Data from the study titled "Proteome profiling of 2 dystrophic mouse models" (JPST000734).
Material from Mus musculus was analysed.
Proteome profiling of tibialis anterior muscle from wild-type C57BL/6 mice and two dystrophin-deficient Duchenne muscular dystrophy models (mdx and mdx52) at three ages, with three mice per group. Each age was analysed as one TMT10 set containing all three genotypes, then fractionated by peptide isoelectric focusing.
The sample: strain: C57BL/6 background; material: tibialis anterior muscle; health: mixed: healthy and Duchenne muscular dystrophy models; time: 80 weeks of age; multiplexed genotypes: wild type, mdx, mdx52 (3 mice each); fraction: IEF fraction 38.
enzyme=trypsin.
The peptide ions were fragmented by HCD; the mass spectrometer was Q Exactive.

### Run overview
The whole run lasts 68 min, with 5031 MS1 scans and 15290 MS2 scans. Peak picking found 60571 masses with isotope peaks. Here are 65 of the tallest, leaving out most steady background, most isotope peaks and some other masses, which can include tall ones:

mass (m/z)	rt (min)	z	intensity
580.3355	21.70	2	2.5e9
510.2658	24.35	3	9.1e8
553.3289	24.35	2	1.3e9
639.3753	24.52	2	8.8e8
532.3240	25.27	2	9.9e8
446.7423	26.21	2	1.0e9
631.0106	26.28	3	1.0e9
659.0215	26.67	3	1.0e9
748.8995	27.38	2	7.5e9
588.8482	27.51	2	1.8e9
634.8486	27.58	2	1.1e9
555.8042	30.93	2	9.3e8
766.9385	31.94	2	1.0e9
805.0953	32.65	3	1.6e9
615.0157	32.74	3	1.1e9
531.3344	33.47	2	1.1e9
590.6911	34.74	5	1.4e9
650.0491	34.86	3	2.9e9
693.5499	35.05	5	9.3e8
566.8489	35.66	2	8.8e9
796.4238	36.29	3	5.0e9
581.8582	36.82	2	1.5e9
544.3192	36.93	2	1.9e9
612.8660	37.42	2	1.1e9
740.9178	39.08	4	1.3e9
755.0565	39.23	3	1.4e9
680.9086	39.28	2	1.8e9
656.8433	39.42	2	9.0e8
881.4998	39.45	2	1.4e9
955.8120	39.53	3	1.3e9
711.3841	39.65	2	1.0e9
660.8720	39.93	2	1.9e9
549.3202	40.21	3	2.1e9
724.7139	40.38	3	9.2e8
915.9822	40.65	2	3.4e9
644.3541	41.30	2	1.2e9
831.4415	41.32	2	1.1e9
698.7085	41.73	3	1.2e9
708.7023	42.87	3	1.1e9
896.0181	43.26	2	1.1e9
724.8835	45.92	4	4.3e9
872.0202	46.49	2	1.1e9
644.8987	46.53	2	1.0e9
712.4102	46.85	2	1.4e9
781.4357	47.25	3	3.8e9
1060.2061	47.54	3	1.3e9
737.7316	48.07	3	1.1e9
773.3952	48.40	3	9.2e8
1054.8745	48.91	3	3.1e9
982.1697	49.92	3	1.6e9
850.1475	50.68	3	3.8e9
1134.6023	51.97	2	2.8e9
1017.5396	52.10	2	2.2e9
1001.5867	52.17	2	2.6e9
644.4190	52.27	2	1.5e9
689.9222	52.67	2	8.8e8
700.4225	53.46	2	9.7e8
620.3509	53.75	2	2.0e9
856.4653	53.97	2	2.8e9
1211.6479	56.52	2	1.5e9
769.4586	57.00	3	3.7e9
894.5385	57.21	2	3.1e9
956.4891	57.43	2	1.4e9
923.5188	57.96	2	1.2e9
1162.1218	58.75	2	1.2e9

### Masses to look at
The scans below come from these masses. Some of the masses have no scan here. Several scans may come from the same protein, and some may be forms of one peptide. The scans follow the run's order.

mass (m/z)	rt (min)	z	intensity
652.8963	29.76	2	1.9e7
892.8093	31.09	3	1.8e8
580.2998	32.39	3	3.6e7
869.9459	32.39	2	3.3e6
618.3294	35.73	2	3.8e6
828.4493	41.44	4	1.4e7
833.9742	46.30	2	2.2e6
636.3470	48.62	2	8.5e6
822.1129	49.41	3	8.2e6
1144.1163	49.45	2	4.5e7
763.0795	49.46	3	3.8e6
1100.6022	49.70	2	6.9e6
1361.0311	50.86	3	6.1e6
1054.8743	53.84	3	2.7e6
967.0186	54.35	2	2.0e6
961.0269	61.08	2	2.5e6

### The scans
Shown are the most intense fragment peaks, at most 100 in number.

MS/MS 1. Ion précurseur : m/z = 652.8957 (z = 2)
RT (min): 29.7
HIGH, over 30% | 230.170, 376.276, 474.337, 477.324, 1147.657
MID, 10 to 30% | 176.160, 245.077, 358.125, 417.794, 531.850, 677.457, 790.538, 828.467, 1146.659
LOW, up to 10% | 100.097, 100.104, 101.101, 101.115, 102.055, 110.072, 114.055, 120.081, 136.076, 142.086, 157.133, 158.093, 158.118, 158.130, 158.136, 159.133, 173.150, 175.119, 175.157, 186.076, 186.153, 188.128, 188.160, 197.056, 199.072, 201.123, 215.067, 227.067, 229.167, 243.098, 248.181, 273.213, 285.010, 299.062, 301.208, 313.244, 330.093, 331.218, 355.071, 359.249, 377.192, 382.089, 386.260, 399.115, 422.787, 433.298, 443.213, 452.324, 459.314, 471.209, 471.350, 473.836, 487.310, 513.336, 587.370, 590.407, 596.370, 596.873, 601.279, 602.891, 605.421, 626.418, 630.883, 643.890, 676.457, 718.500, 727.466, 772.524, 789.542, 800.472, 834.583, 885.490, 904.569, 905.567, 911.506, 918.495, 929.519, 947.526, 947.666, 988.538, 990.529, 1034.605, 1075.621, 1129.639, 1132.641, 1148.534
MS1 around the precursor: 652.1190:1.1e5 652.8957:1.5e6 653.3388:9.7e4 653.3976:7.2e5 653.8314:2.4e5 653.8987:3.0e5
Peptide: [Acetyl]-AEDIK[TMT6plex]TK[TMT6plex]
Chance of being right: 99%
Other candidates: nothing close
From: Cytochrome c oxidase subunit 6B1 (Cox6b1, P56391)
Matched peaks: 102.055 = Imm-E; 114.055 = b1; 230.170 = cleaved tag; 243.098 = b2; 358.125 = b3; 359.249 = y1-NH3; 376.276 = y1; 443.213 = a4; 459.314 = y2-H2O; 471.209 = b4; 474.337 = y4++; 477.324 = y2; 531.850 = y5++; 587.370 = y6-H2O++; 596.370 = y6++; 596.873 = y6++ iso1; 643.890 = precursor-H2O++; 800.472 = a5; 828.467 = b5; 834.583 = y3; 911.506 = b6-H2O; 929.519 = b6; 947.666 = y4

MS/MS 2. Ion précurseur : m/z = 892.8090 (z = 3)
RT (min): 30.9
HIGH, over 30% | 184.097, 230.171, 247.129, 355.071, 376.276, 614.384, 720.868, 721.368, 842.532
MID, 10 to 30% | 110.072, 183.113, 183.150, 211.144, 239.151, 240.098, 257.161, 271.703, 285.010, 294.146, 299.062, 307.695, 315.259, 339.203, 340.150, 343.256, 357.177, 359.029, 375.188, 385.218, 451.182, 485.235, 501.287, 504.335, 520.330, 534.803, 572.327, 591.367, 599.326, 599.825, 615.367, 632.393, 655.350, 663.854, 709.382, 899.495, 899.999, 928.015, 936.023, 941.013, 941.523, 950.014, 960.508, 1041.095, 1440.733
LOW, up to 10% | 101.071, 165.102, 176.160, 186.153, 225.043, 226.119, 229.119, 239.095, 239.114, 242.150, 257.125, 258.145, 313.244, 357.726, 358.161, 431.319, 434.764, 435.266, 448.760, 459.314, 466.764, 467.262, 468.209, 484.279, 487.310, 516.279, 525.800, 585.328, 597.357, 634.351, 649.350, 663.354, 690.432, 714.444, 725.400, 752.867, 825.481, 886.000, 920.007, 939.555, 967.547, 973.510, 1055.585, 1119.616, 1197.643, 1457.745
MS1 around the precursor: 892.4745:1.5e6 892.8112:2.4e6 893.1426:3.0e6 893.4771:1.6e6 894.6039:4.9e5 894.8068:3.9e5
Peptide: [TMT6plex]-IRDQM[Oxidation]AATEQDK[Succinyl]TPLQQK[TMT6plex] isolated at M+1
Chance of being right: 90%
Other candidates: nothing close
From: Sarcoplasmic/endoplasmic reticulum calcium ATPase 1 (Atp2a1, Q8R429)
Matched peaks: 101.071 = Imm-Q; 230.171 = cleaved tag; 307.695 = b3++; 315.259 = a1; 343.256 = b1; 376.276 = y1; 487.310 = y2-NH3; 504.335 = y2; 516.279 = b7++; 597.357 = b3-NH3; 614.384 = b3; 615.367 = y3-NH3; 632.393 = y3; 752.867 = b11++; 825.481 = b5-CH4SO; 842.532 = y5; 960.508 = b6; 967.547 = b7-CH4SO; 1197.643 = b9-CH4SO; 1440.733 = b11-CH4SO

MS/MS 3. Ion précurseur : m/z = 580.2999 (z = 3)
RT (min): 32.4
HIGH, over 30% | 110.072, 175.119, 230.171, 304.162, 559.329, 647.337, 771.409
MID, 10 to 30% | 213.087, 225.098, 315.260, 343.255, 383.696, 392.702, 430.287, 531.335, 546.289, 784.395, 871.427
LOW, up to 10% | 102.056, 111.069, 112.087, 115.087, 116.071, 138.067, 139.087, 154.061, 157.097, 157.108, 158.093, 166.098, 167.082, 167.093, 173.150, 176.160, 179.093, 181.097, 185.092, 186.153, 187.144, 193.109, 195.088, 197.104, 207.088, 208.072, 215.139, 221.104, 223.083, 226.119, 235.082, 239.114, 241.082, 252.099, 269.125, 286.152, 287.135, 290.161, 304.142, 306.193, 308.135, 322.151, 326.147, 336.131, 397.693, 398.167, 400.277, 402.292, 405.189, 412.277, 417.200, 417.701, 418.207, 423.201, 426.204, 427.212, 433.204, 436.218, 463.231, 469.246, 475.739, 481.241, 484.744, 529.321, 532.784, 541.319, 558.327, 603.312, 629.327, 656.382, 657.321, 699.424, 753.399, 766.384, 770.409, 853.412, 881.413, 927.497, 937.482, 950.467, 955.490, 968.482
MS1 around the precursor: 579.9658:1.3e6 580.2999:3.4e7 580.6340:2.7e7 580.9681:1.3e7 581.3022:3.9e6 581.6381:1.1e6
Peptide: [TMT6plex]-LSEPDPSHTLEER
Chance of being right: 99%
Other candidates: nothing close
From: SPARC-related modular calcium-binding protein 2 (Smoc2, Q8CD91)
Matched peaks: 102.056 = Imm-E; 110.072 = Imm-H; 112.087 = Imm-R-NH3; 157.097 = int PS-CO; 157.108 = y1-H2O; 158.093 = y1-NH3; 167.082 = int PS-H2O; 175.119 = y1; 185.092 = int PS; 187.144 = int TL-CO; 197.104 = int SH-CO; 207.088 = int SH-H2O; 213.087 = int PD; 215.139 = int TL; 221.104 = int HT-H2O; 225.098 = int SH; 230.171 = cleaved tag; 239.114 = int HT; 286.152 = y2-H2O; 287.135 = y2-NH3; 304.142 = int PSH-H2O; 304.162 = y2; 308.135 = int SHT-H2O; 315.260 = a1; 322.151 = int PSH; 326.147 = int SHT; 343.255 = b1; 383.696 = y6-H2O++; 392.702 = y6++; 402.292 = a2; 412.277 = b2-H2O; 423.201 = int PSHT; 427.212 = y7-H2O++; 430.287 = b2; 433.204 = y3; 436.218 = y7++; 475.739 = y8-H2O++; 481.241 = int HTLE; 484.744 = y8++; 531.335 = a3; 541.319 = b3-H2O; 546.289 = y4; 559.329 = b3; 629.327 = y5-H2O; 647.337 = y5; 656.382 = b4; 753.399 = b5-H2O; 766.384 = y6-H2O; 771.409 = b5; 784.395 = y6; 853.412 = y7-H2O; 871.427 = y7; 927.497 = a7; 937.482 = b7-H2O; 950.467 = y8-H2O; 955.490 = b7; 968.482 = y8

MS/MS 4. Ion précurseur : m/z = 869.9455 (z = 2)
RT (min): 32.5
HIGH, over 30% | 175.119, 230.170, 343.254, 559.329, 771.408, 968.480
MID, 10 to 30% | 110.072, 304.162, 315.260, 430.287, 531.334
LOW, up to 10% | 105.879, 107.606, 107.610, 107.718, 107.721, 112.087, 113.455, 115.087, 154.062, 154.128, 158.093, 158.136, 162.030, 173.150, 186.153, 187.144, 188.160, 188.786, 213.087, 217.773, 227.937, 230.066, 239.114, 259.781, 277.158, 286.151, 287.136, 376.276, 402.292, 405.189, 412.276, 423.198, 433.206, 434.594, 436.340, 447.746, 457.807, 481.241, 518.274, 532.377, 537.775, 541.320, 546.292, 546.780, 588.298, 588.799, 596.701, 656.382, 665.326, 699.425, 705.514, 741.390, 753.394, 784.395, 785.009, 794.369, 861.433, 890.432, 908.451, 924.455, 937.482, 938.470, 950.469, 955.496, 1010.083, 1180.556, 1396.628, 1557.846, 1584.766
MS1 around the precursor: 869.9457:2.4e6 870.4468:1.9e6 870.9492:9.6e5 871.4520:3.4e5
Same neutral mass as scan 3, in a different charge state and at about the same time. Recurring here: that scan's b5, b7, y1, y2, y3, y4, y6 and y8.
Peptide: [TMT6plex]-LSEPDPSHTLEER
Chance of being right: 99%
Other candidates: nothing close
From: SPARC-related modular calcium-binding protein 2 (Smoc2, Q8CD91)
Matched peaks: 110.072 = Imm-H; 112.087 = Imm-R-NH3; 158.093 = y1-NH3; 175.119 = y1; 213.087 = int PD; 230.170 = cleaved tag; 239.114 = int HT; 286.151 = y2-H2O; 287.136 = y2-NH3; 304.162 = y2; 315.260 = a1; 343.254 = b1; 402.292 = a2; 412.276 = b2-H2O; 423.198 = int PSHT; 430.287 = b2; 433.206 = y3; 481.241 = int HTLE; 531.334 = a3; 537.775 = b8-H2O++; 541.320 = b3-H2O; 546.292 = y4; 546.780 = b8++; 559.329 = b3; 588.298 = b9-H2O++; 588.799 = b9-H2O++ iso1; 656.382 = b4; 665.326 = int PSHTLE; 753.394 = b5-H2O; 771.408 = b5; 784.395 = y6; 861.433 = precursor-NH3++; 937.482 = b7-H2O; 950.469 = y8-H2O; 955.496 = b7; 968.480 = y8; 1180.556 = y10; 1396.628 = y12

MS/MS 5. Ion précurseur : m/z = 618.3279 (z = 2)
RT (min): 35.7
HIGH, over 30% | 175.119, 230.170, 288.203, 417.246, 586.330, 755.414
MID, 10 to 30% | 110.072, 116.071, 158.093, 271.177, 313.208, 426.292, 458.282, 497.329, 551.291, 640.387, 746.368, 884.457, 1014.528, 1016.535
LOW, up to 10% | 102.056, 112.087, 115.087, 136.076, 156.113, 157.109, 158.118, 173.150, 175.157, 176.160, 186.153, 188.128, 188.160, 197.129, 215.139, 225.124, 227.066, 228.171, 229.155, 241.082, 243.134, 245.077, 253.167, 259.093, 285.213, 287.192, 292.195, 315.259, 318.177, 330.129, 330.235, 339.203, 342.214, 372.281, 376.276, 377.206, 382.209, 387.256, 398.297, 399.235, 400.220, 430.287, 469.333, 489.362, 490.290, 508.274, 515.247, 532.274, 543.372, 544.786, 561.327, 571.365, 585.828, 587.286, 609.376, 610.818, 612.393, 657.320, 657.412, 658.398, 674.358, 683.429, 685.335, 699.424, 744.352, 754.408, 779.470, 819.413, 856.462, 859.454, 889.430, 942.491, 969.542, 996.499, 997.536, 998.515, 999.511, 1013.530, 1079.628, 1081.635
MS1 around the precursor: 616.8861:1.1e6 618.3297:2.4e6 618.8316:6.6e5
Peptide: [TMT6plex]-M[Oxidation]LAE[Methyl]DELR
Chance of being right: 90%
Other candidates: nothing close
From: ADP-ribosylation factor 1 (Arf1, P84078) (or a close relative)
Matched peaks: 102.056 = Imm-E; 112.087 = Imm-R-NH3; 157.109 = y1-H2O; 158.093 = y1-NH3; 175.119 = y1; 230.170 = cleaved tag; 271.177 = y2-NH3; 288.203 = y2; 330.129 = int AE[Methyl]D; 377.206 = b1; 399.235 = y3-H2O; 400.220 = y3-NH3; 417.246 = y3; 426.292 = b2-CH4SO; 490.290 = b2; 497.329 = b3-CH4SO; 515.247 = y4-NH3; 532.274 = y4; 561.327 = b3; 586.330 = precursor-CH4SO++; 640.387 = b4-CH4SO; 657.320 = y5-H2O; 746.368 = y6; 755.414 = b5-CH4SO; 819.413 = b5; 859.454 = y7; 884.457 = b6-CH4SO; 997.536 = b7-CH4SO

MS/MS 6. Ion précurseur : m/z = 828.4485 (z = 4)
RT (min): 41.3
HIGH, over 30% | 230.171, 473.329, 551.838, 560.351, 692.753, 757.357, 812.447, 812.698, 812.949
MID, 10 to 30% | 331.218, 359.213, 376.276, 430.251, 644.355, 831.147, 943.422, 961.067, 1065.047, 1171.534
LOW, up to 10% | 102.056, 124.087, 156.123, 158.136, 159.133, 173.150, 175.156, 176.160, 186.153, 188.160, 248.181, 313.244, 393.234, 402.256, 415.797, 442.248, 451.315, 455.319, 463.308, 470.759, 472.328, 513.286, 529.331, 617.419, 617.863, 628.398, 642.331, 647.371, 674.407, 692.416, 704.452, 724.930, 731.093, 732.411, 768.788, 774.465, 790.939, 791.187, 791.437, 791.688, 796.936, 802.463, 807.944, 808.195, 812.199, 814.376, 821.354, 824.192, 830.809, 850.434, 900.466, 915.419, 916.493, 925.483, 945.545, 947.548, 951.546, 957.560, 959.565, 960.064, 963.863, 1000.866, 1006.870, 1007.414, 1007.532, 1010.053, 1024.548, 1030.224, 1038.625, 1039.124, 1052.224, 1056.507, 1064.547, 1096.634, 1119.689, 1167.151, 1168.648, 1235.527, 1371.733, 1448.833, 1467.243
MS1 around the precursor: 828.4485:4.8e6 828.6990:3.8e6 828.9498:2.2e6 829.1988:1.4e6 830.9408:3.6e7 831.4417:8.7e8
Peptide: [TMT6plex]-EAM[Oxidation]EDGEIDGNK[TMT6plex]VTLDW[Dioxidation]AK[TMT6plex]PK[TMT6plex]
Chance of being right: 90%
Other candidates: nothing close
From: Nucleolin (Ncl, P09405)
Matched peaks: 102.056 = Imm-E; 230.171 = cleaved tag; 331.218 = a1; 359.213 = b1; 376.276 = y1; 402.256 = a2; 415.797 = y3++; 430.251 = b2; 451.315 = y4++; 455.319 = y2-H2O; 473.329 = y2; 513.286 = b3-CH4SO; 529.331 = int GNK[TMT6plex]; 551.838 = y5-NH3++; 560.351 = y5++; 617.863 = y6++; 628.398 = int GNK[TMT6plex]V; 642.331 = b4-CH4SO; 644.355 = int DGNK[TMT6plex]; 647.371 = int W[Dioxidation]AK[TMT6plex]; 674.407 = y7++; 692.753 = y12+++; 724.930 = y8++; 731.093 = y13+++; 757.357 = b5-CH4SO; 768.788 = y14+++; 774.465 = y9++; 812.447 = precursor-CH4SO++++; 812.698 = precursor-CH4SO++++ iso1; 812.949 = precursor-CH4SO++++ iso2; 814.376 = b6-CH4SO; 821.354 = b5; 824.192 = precursor-NH3++++; 830.809 = y16+++; 831.147 = y16+++ iso1; 943.422 = b7-CH4SO; 1007.414 = b7; 1038.625 = y12++; 1039.124 = y12++ iso1; 1056.507 = b8-CH4SO; 1119.689 = y5; 1171.534 = b9-CH4SO; 1235.527 = b9

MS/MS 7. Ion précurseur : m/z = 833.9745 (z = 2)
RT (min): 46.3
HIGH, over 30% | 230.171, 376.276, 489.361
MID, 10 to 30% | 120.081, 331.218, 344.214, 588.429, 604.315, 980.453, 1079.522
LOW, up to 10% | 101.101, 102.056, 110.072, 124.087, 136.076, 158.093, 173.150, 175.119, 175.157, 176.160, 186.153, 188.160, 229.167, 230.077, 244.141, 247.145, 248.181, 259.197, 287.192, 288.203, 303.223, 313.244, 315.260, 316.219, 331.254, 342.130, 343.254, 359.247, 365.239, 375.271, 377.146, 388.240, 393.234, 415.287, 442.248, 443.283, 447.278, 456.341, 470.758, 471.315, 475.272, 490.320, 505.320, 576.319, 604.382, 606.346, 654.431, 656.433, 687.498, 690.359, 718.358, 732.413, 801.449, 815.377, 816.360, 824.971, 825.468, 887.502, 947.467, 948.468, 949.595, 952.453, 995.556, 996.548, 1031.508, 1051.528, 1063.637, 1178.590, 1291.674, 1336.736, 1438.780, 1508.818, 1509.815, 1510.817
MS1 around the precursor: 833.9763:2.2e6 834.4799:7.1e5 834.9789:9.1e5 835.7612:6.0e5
Peptide: [TMT6plex]-TGSENDFVVLK[TMT6plex]
Chance of being right: 99%
Other candidates: nothing close
Matched peaks: 102.056 = Imm-E; 120.081 = Imm-F; 230.077 = int ND; 230.171 = cleaved tag; 247.145 = int FV; 303.223 = a1; 331.218 = b1; 359.247 = y1-NH3; 376.276 = y1; 377.146 = int NDF; 388.240 = b2; 447.278 = a3; 475.272 = b3; 489.361 = y2; 576.319 = a4; 588.429 = y3; 604.315 = b4; 687.498 = y4; 690.359 = a5; 718.358 = b5; 815.377 = b6-H2O; 816.360 = b6-NH3; 824.971 = precursor-H2O++; 825.468 = precursor-NH3++; 949.595 = y6; 952.453 = a7; 980.453 = b7; 1051.528 = a8; 1063.637 = y7; 1079.522 = b8; 1178.590 = b9; 1291.674 = b10; 1336.736 = y10

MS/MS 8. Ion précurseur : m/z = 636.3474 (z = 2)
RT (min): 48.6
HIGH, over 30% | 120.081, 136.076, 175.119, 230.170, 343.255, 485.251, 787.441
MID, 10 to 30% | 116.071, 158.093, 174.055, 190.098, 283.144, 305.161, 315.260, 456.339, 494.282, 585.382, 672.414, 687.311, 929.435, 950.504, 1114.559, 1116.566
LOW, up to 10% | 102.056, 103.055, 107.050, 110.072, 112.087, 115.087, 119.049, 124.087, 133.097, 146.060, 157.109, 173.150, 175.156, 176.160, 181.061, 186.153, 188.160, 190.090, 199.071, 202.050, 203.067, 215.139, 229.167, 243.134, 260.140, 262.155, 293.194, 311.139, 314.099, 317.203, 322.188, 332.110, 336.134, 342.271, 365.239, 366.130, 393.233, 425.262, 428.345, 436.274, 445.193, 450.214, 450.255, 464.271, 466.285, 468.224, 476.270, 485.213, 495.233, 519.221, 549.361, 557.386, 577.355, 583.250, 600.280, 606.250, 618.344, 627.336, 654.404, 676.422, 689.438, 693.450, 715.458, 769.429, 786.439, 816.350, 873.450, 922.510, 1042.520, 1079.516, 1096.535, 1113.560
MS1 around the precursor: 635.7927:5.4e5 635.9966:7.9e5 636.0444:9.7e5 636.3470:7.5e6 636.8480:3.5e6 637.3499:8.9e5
Peptide: [TMT6plex]-LLESDYFR
Chance of being right: 99%
Other candidates: nothing close
From: ERO1-like protein alpha (Ero1a, Q8R180)
Matched peaks: 102.056 = Imm-E; 112.087 = Imm-R-NH3; 120.081 = Imm-F; 136.076 = Imm-Y; 157.109 = y1-H2O; 158.093 = y1-NH3; 175.119 = y1; 203.067 = int SD; 215.139 = int LE-CO; 230.170 = cleaved tag; 243.134 = int LE; 283.144 = int YF-CO; 305.161 = y2-NH3; 311.139 = int YF; 314.099 = int ESD-H2O; 315.260 = a1; 322.188 = y2; 332.110 = int ESD; 343.255 = b1; 366.130 = int SDY; 428.345 = a2; 445.193 = int LESD; 456.339 = b2; 468.224 = y3-NH3; 485.251 = y3; 557.386 = a3; 583.250 = y4-NH3; 585.382 = b3; 600.280 = y4; 627.336 = precursor-H2O++; 654.404 = b4-H2O; 672.414 = b4; 687.311 = y5; 769.429 = b5-H2O; 787.441 = b5; 816.350 = y6; 922.510 = a6; 929.435 = y7; 950.504 = b6

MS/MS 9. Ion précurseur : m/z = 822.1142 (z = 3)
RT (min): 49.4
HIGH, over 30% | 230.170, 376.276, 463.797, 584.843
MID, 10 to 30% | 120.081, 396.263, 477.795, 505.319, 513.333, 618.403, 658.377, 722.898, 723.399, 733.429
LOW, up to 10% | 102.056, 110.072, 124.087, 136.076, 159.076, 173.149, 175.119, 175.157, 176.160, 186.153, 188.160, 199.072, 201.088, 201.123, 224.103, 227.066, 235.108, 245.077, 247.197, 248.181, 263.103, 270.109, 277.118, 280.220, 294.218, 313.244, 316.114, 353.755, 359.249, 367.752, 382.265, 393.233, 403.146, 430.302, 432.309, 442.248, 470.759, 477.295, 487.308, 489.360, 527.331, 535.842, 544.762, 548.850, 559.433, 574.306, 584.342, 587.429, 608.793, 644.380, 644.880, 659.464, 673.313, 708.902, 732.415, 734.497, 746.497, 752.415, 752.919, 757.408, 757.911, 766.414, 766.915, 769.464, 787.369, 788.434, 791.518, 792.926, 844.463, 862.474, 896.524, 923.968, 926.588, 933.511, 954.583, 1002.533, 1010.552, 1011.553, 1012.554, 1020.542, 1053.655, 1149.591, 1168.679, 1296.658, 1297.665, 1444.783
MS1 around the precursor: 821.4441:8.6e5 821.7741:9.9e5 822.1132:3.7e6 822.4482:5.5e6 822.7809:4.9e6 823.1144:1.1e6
Peptide: [TMT6plex]-K[TMT6plex]FGYVDFESAEDLEK[TMT6plex]
Chance of being right: 99%
Other candidates: nothing close
From: Nucleolin (Ncl, P09405)
Matched peaks: 102.056 = Imm-E; 120.081 = Imm-F; 136.076 = Imm-Y; 159.076 = int SA; 201.088 = int AE; 227.066 = int ED-H2O; 230.170 = cleaved tag; 235.108 = int DF-CO; 245.077 = int ED; 263.103 = int DF; 277.118 = int FE; 294.218 = b1++; 316.114 = int AED; 359.249 = y1-NH3; 367.752 = b2++; 376.276 = y1; 396.263 = b3++; 403.146 = int SAED; 477.795 = b4++; 487.308 = y2-H2O; 505.319 = y2; 527.331 = b5++; 559.433 = a1; 584.843 = b6++; 587.429 = b1; 618.403 = y3; 658.377 = b7++; 722.898 = b8++; 723.399 = b8++ iso1; 733.429 = y4; 734.497 = b2; 757.408 = b9-H2O++; 757.911 = b9-H2O++ iso1; 766.414 = b9++; 766.915 = b9++ iso1; 791.518 = b3; 792.926 = b10-H2O++; 844.463 = y5-H2O; 862.474 = y5; 923.968 = b12++; 926.588 = a4; 933.511 = y6; 954.583 = b4; 1002.533 = y7-H2O; 1020.542 = y7; 1053.655 = b5; 1149.591 = y8; 1168.679 = b6; 1296.658 = y9; 1297.665 = y9 iso1; 1444.783 = b8

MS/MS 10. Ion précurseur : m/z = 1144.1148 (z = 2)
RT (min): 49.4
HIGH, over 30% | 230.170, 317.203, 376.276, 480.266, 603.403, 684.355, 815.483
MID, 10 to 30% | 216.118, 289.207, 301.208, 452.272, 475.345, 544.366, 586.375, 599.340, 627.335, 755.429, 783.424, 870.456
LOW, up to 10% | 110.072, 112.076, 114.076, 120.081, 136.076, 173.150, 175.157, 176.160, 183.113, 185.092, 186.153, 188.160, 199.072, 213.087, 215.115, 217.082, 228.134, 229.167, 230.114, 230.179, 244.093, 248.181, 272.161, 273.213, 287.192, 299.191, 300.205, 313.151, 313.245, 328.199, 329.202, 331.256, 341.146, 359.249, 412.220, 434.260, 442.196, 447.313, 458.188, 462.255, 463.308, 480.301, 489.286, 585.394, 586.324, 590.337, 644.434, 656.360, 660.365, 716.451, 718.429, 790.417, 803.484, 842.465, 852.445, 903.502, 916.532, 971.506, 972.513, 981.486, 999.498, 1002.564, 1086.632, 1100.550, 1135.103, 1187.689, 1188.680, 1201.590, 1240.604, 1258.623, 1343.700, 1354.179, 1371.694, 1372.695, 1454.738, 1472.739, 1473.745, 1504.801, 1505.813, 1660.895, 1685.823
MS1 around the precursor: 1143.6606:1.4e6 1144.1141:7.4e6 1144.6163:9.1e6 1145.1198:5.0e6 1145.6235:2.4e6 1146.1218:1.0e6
Peptide: [TMT6plex]-SYFGVSETTGLTPDQVK[TMT6plex]
Chance of being right: 99%
Other candidates: nothing close
From: Sarcoplasmic/endoplasmic reticulum calcium ATPase 1 (Atp2a1, Q8R429)
Matched peaks: 120.081 = Imm-F; 136.076 = Imm-Y; 185.092 = int PD-CO; 199.072 = int SE-H2O; 213.087 = int PD; 217.082 = int SE; 228.134 = int QV; 230.170 = cleaved tag; 244.093 = int DQ; 272.161 = int TGL; 289.207 = a1; 317.203 = b1; 341.146 = int PDQ; 359.249 = y1-NH3; 376.276 = y1; 442.196 = int TPDQ; 452.272 = a2; 462.255 = b2-H2O; 475.345 = y2; 480.266 = b2; 585.394 = y3-H2O; 586.375 = y3-NH3; 599.340 = a3; 603.403 = y3; 627.335 = b3; 656.360 = a4; 684.355 = b4; 718.429 = y4; 755.429 = a5; 783.424 = b5; 815.483 = y5; 842.465 = a6; 852.445 = b6-H2O; 870.456 = b6; 916.532 = y6; 971.506 = a7; 972.513 = a7 iso1; 981.486 = b7-H2O; 999.498 = b7; 1086.632 = y8; 1100.550 = b8; 1135.103 = precursor-H2O++; 1187.689 = y9; 1201.590 = b9; 1240.604 = b10-H2O; 1258.623 = b10; 1343.700 = a11; 1371.694 = b11; 1454.738 = b12-H2O; 1472.739 = b12; 1504.801 = y12; 1505.813 = y12 iso1; 1660.895 = y14

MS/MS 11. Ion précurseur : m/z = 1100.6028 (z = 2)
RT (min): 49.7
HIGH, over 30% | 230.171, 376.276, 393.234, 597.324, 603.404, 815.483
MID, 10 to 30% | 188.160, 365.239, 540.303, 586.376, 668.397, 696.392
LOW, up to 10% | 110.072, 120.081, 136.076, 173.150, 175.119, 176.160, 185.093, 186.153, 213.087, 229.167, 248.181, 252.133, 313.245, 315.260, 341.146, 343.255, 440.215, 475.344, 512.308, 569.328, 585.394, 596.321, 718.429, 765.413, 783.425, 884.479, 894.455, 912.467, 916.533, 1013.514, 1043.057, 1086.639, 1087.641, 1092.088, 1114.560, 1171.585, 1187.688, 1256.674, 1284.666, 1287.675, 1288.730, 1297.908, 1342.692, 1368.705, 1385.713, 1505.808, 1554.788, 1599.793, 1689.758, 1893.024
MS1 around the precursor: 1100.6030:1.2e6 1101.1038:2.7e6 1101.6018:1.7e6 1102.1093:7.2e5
Relative to scan 10, this peptide measures about 87.02 Da lighter. Shared peaks include that scan's y1, y2, y3, y4, y5, y6, y8 and y9. Moved by the same mass: that scan's b2 to 393.234 (b1 here), b3 to 540.303 (b2 here), b4 to 597.324 (b3 here), b5 to 696.392 (b4 here), b6 to 783.425 (b5 here).
Peptide: [TMT6plex]-YFGVSETTGLTPDQVK[TMT6plex]
Chance of being right: 99%
Other candidates: nothing close
From: Sarcoplasmic/endoplasmic reticulum calcium ATPase 1 (Atp2a1, Q8R429)
Matched peaks: 120.081 = Imm-F; 136.076 = Imm-Y; 185.093 = int PD-CO; 213.087 = int PD; 230.171 = cleaved tag; 341.146 = int PDQ; 365.239 = a1; 376.276 = y1; 393.234 = b1; 440.215 = int PDQV; 475.344 = y2; 512.308 = a2; 540.303 = b2; 569.328 = a3; 585.394 = y3-H2O; 586.376 = y3-NH3; 597.324 = b3; 603.404 = y3; 668.397 = a4; 696.392 = b4; 718.429 = y4; 765.413 = b5-H2O; 783.425 = b5; 815.483 = y5; 894.455 = b6-H2O; 912.467 = b6; 916.533 = y6; 1013.514 = b7; 1086.639 = y8; 1092.088 = precursor-NH3++; 1114.560 = b8; 1171.585 = b9; 1187.688 = y9; 1256.674 = a10; 1284.666 = b10; 1288.730 = y10; 1385.713 = b11

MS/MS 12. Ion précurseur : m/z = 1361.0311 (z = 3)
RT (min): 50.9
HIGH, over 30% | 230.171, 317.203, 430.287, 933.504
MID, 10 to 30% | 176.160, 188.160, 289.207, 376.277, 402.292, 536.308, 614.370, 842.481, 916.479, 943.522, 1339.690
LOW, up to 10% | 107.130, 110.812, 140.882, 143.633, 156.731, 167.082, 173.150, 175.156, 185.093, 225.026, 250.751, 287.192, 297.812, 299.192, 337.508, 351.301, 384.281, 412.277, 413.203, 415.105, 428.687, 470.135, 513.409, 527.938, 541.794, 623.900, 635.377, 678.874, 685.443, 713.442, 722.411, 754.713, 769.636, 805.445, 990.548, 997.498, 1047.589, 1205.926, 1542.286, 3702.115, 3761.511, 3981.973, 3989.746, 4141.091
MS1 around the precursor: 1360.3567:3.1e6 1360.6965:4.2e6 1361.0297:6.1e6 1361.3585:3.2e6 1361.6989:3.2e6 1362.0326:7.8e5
Peptide: [TMT6plex]-SLPSVETLGC[Carbamidomethyl]TSVIC[Carbamidomethyl]SDK[TMT6plex]TGTLTTN[Deamidated]QM[Oxidation]SVC[Carbamidomethyl]K[TMT6plex] isolated at M+2
Chance of being right: 80%
Other candidates: [TMT6plex]-SLPSVETLGC[Carbamidomethyl]TSVIC[Carbamidomethyl]SDK[TMT6plex]TGTLTTNQM[Oxidation]SVC[Carbamidomethyl]K[TMT6plex] isolated at M+3 (confidence 10%)
From: Sarcoplasmic/endoplasmic reticulum calcium ATPase 1 (Atp2a1, Q8R429)
Matched peaks (first sequence): 167.082 = int PS-H2O; 185.093 = int PS; 230.171 = cleaved tag; 289.207 = a1; 317.203 = b1; 376.277 = y1; 402.292 = a2; 412.277 = b2-H2O; 413.203 = int PSVE; 430.287 = b2; 536.308 = y2; 614.370 = b4; 635.377 = y3; 685.443 = a5; 713.442 = b5; 722.411 = y4; 805.445 = y5-CH4SO; 842.481 = b6; 933.504 = y6-CH4SO; 943.522 = b7; 997.498 = y6

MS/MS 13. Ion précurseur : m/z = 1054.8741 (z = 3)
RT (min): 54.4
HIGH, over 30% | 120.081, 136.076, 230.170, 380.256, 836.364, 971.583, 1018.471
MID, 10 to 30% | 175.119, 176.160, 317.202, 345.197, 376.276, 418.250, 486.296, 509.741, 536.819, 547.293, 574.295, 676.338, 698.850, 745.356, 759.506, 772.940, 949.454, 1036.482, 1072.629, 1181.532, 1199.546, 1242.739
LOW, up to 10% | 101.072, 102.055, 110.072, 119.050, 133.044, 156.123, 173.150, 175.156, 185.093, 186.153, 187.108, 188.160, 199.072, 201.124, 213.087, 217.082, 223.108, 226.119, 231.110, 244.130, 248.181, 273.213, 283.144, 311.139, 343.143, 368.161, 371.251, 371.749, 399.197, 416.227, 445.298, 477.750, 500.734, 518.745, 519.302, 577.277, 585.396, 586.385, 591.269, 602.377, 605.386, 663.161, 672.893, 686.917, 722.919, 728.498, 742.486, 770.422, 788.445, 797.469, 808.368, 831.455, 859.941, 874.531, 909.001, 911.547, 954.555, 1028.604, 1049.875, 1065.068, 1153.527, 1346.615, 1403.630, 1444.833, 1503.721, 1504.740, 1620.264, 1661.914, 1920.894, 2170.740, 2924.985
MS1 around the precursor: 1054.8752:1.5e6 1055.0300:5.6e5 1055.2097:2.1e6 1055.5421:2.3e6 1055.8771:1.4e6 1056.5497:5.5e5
Peptide: [TMT6plex]-STEEC[Carbamidomethyl]LSYFGVSETTGLTPDQVK[TMT6plex]R
Chance of being right: 99%
Other candidates: nothing close
From: Sarcoplasmic/endoplasmic reticulum calcium ATPase 1 (Atp2a1, Q8R429)
Matched peaks: 101.072 = Imm-Q; 102.055 = Imm-E; 120.081 = Imm-F; 133.044 = Imm-C(cam); 136.076 = Imm-Y; 175.119 = y1; 185.093 = int PD-CO; 187.108 = int VS; 199.072 = int SE-H2O; 201.124 = int LS; 213.087 = int PD; 217.082 = int SE; 226.119 = int GVS-H2O; 230.170 = cleaved tag; 244.130 = int GVS; 283.144 = int YF-CO; 311.139 = int YF; 317.202 = b1; 368.161 = int YFG; 380.256 = y4++; 418.250 = b2; 486.296 = y6++; 519.302 = a3; 536.819 = y7++; 547.293 = b3; 585.396 = int QVK[TMT6plex]; 676.338 = b4; 722.919 = y11++; 759.506 = y4; 797.469 = int PDQVK[TMT6plex]; 808.368 = a5; 836.364 = b5; 874.531 = y5; 909.001 = y15++; 949.454 = b6; 954.555 = y6-NH3; 971.583 = y6; 1018.471 = b7-H2O; 1036.482 = b7; 1072.629 = y7; 1181.532 = b8-H2O; 1199.546 = b8; 1242.739 = y9; 1346.615 = b9; 1403.630 = b10; 1444.833 = y11

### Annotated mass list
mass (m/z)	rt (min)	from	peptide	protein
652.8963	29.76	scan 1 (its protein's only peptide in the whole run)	[Acetyl]-AEDIK[TMT6plex]TK[TMT6plex]	Cox6b1 (rests on one peptide)
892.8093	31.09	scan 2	[TMT6plex]-IRDQM[Oxidation]AATEQDK[Succinyl]TPLQQK[TMT6plex] isolated at M+1	Atp2a1
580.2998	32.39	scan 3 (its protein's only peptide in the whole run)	[TMT6plex]-LSEPDPSHTLEER	Smoc2 (rests on one peptide)
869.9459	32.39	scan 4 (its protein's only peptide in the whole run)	[TMT6plex]-LSEPDPSHTLEER	Smoc2 (rests on one peptide)
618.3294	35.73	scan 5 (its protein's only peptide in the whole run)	[TMT6plex]-M[Oxidation]LAE[Methyl]DELR	Arf1 (or a close relative) (rests on one peptide)
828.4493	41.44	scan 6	[TMT6plex]-EAM[Oxidation]EDGEIDGNK[TMT6plex]VTLDW[Dioxidation]AK[TMT6plex]PK[TMT6plex]	Ncl
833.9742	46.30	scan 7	[TMT6plex]-TGSENDFVVLK[TMT6plex]	-
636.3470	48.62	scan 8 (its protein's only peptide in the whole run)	[TMT6plex]-LLESDYFR	Ero1a (rests on one peptide)
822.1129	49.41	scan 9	[TMT6plex]-K[TMT6plex]FGYVDFESAEDLEK[TMT6plex]	Ncl
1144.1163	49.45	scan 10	[TMT6plex]-SYFGVSETTGLTPDQVK[TMT6plex]	Atp2a1
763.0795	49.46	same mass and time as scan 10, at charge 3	[TMT6plex]-SYFGVSETTGLTPDQVK[TMT6plex]	Atp2a1
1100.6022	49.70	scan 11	[TMT6plex]-YFGVSETTGLTPDQVK[TMT6plex]	Atp2a1
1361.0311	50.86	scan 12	[TMT6plex]-SLPSVETLGC[Carbamidomethyl]TSVIC[Carbamidomethyl]SDK[TMT6plex]TGTLTTN[Deamidated]QM[Oxidation]SVC[Carbamidomethyl]K[TMT6plex] isolated at M+2 (uncertain)	Atp2a1
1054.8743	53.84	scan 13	[TMT6plex]-STEEC[Carbamidomethyl]LSYFGVSETTGLTPDQVK[TMT6plex]R	Atp2a1
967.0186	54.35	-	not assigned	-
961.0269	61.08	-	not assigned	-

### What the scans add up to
- Scans 2, 10, 11, 12 and 13: 5 peptides of Sarcoplasmic/endoplasmic reticulum calcium ATPase 1 (Atp2a1, Q8R429). These scans cover residues 8-31, 235-252 and 335-365 of its 994 residues.
- Scans 6 and 9: 2 peptides of Nucleolin (Ncl, P09405). These scans cover residues 350-364 and 625-645 of its 707 residues.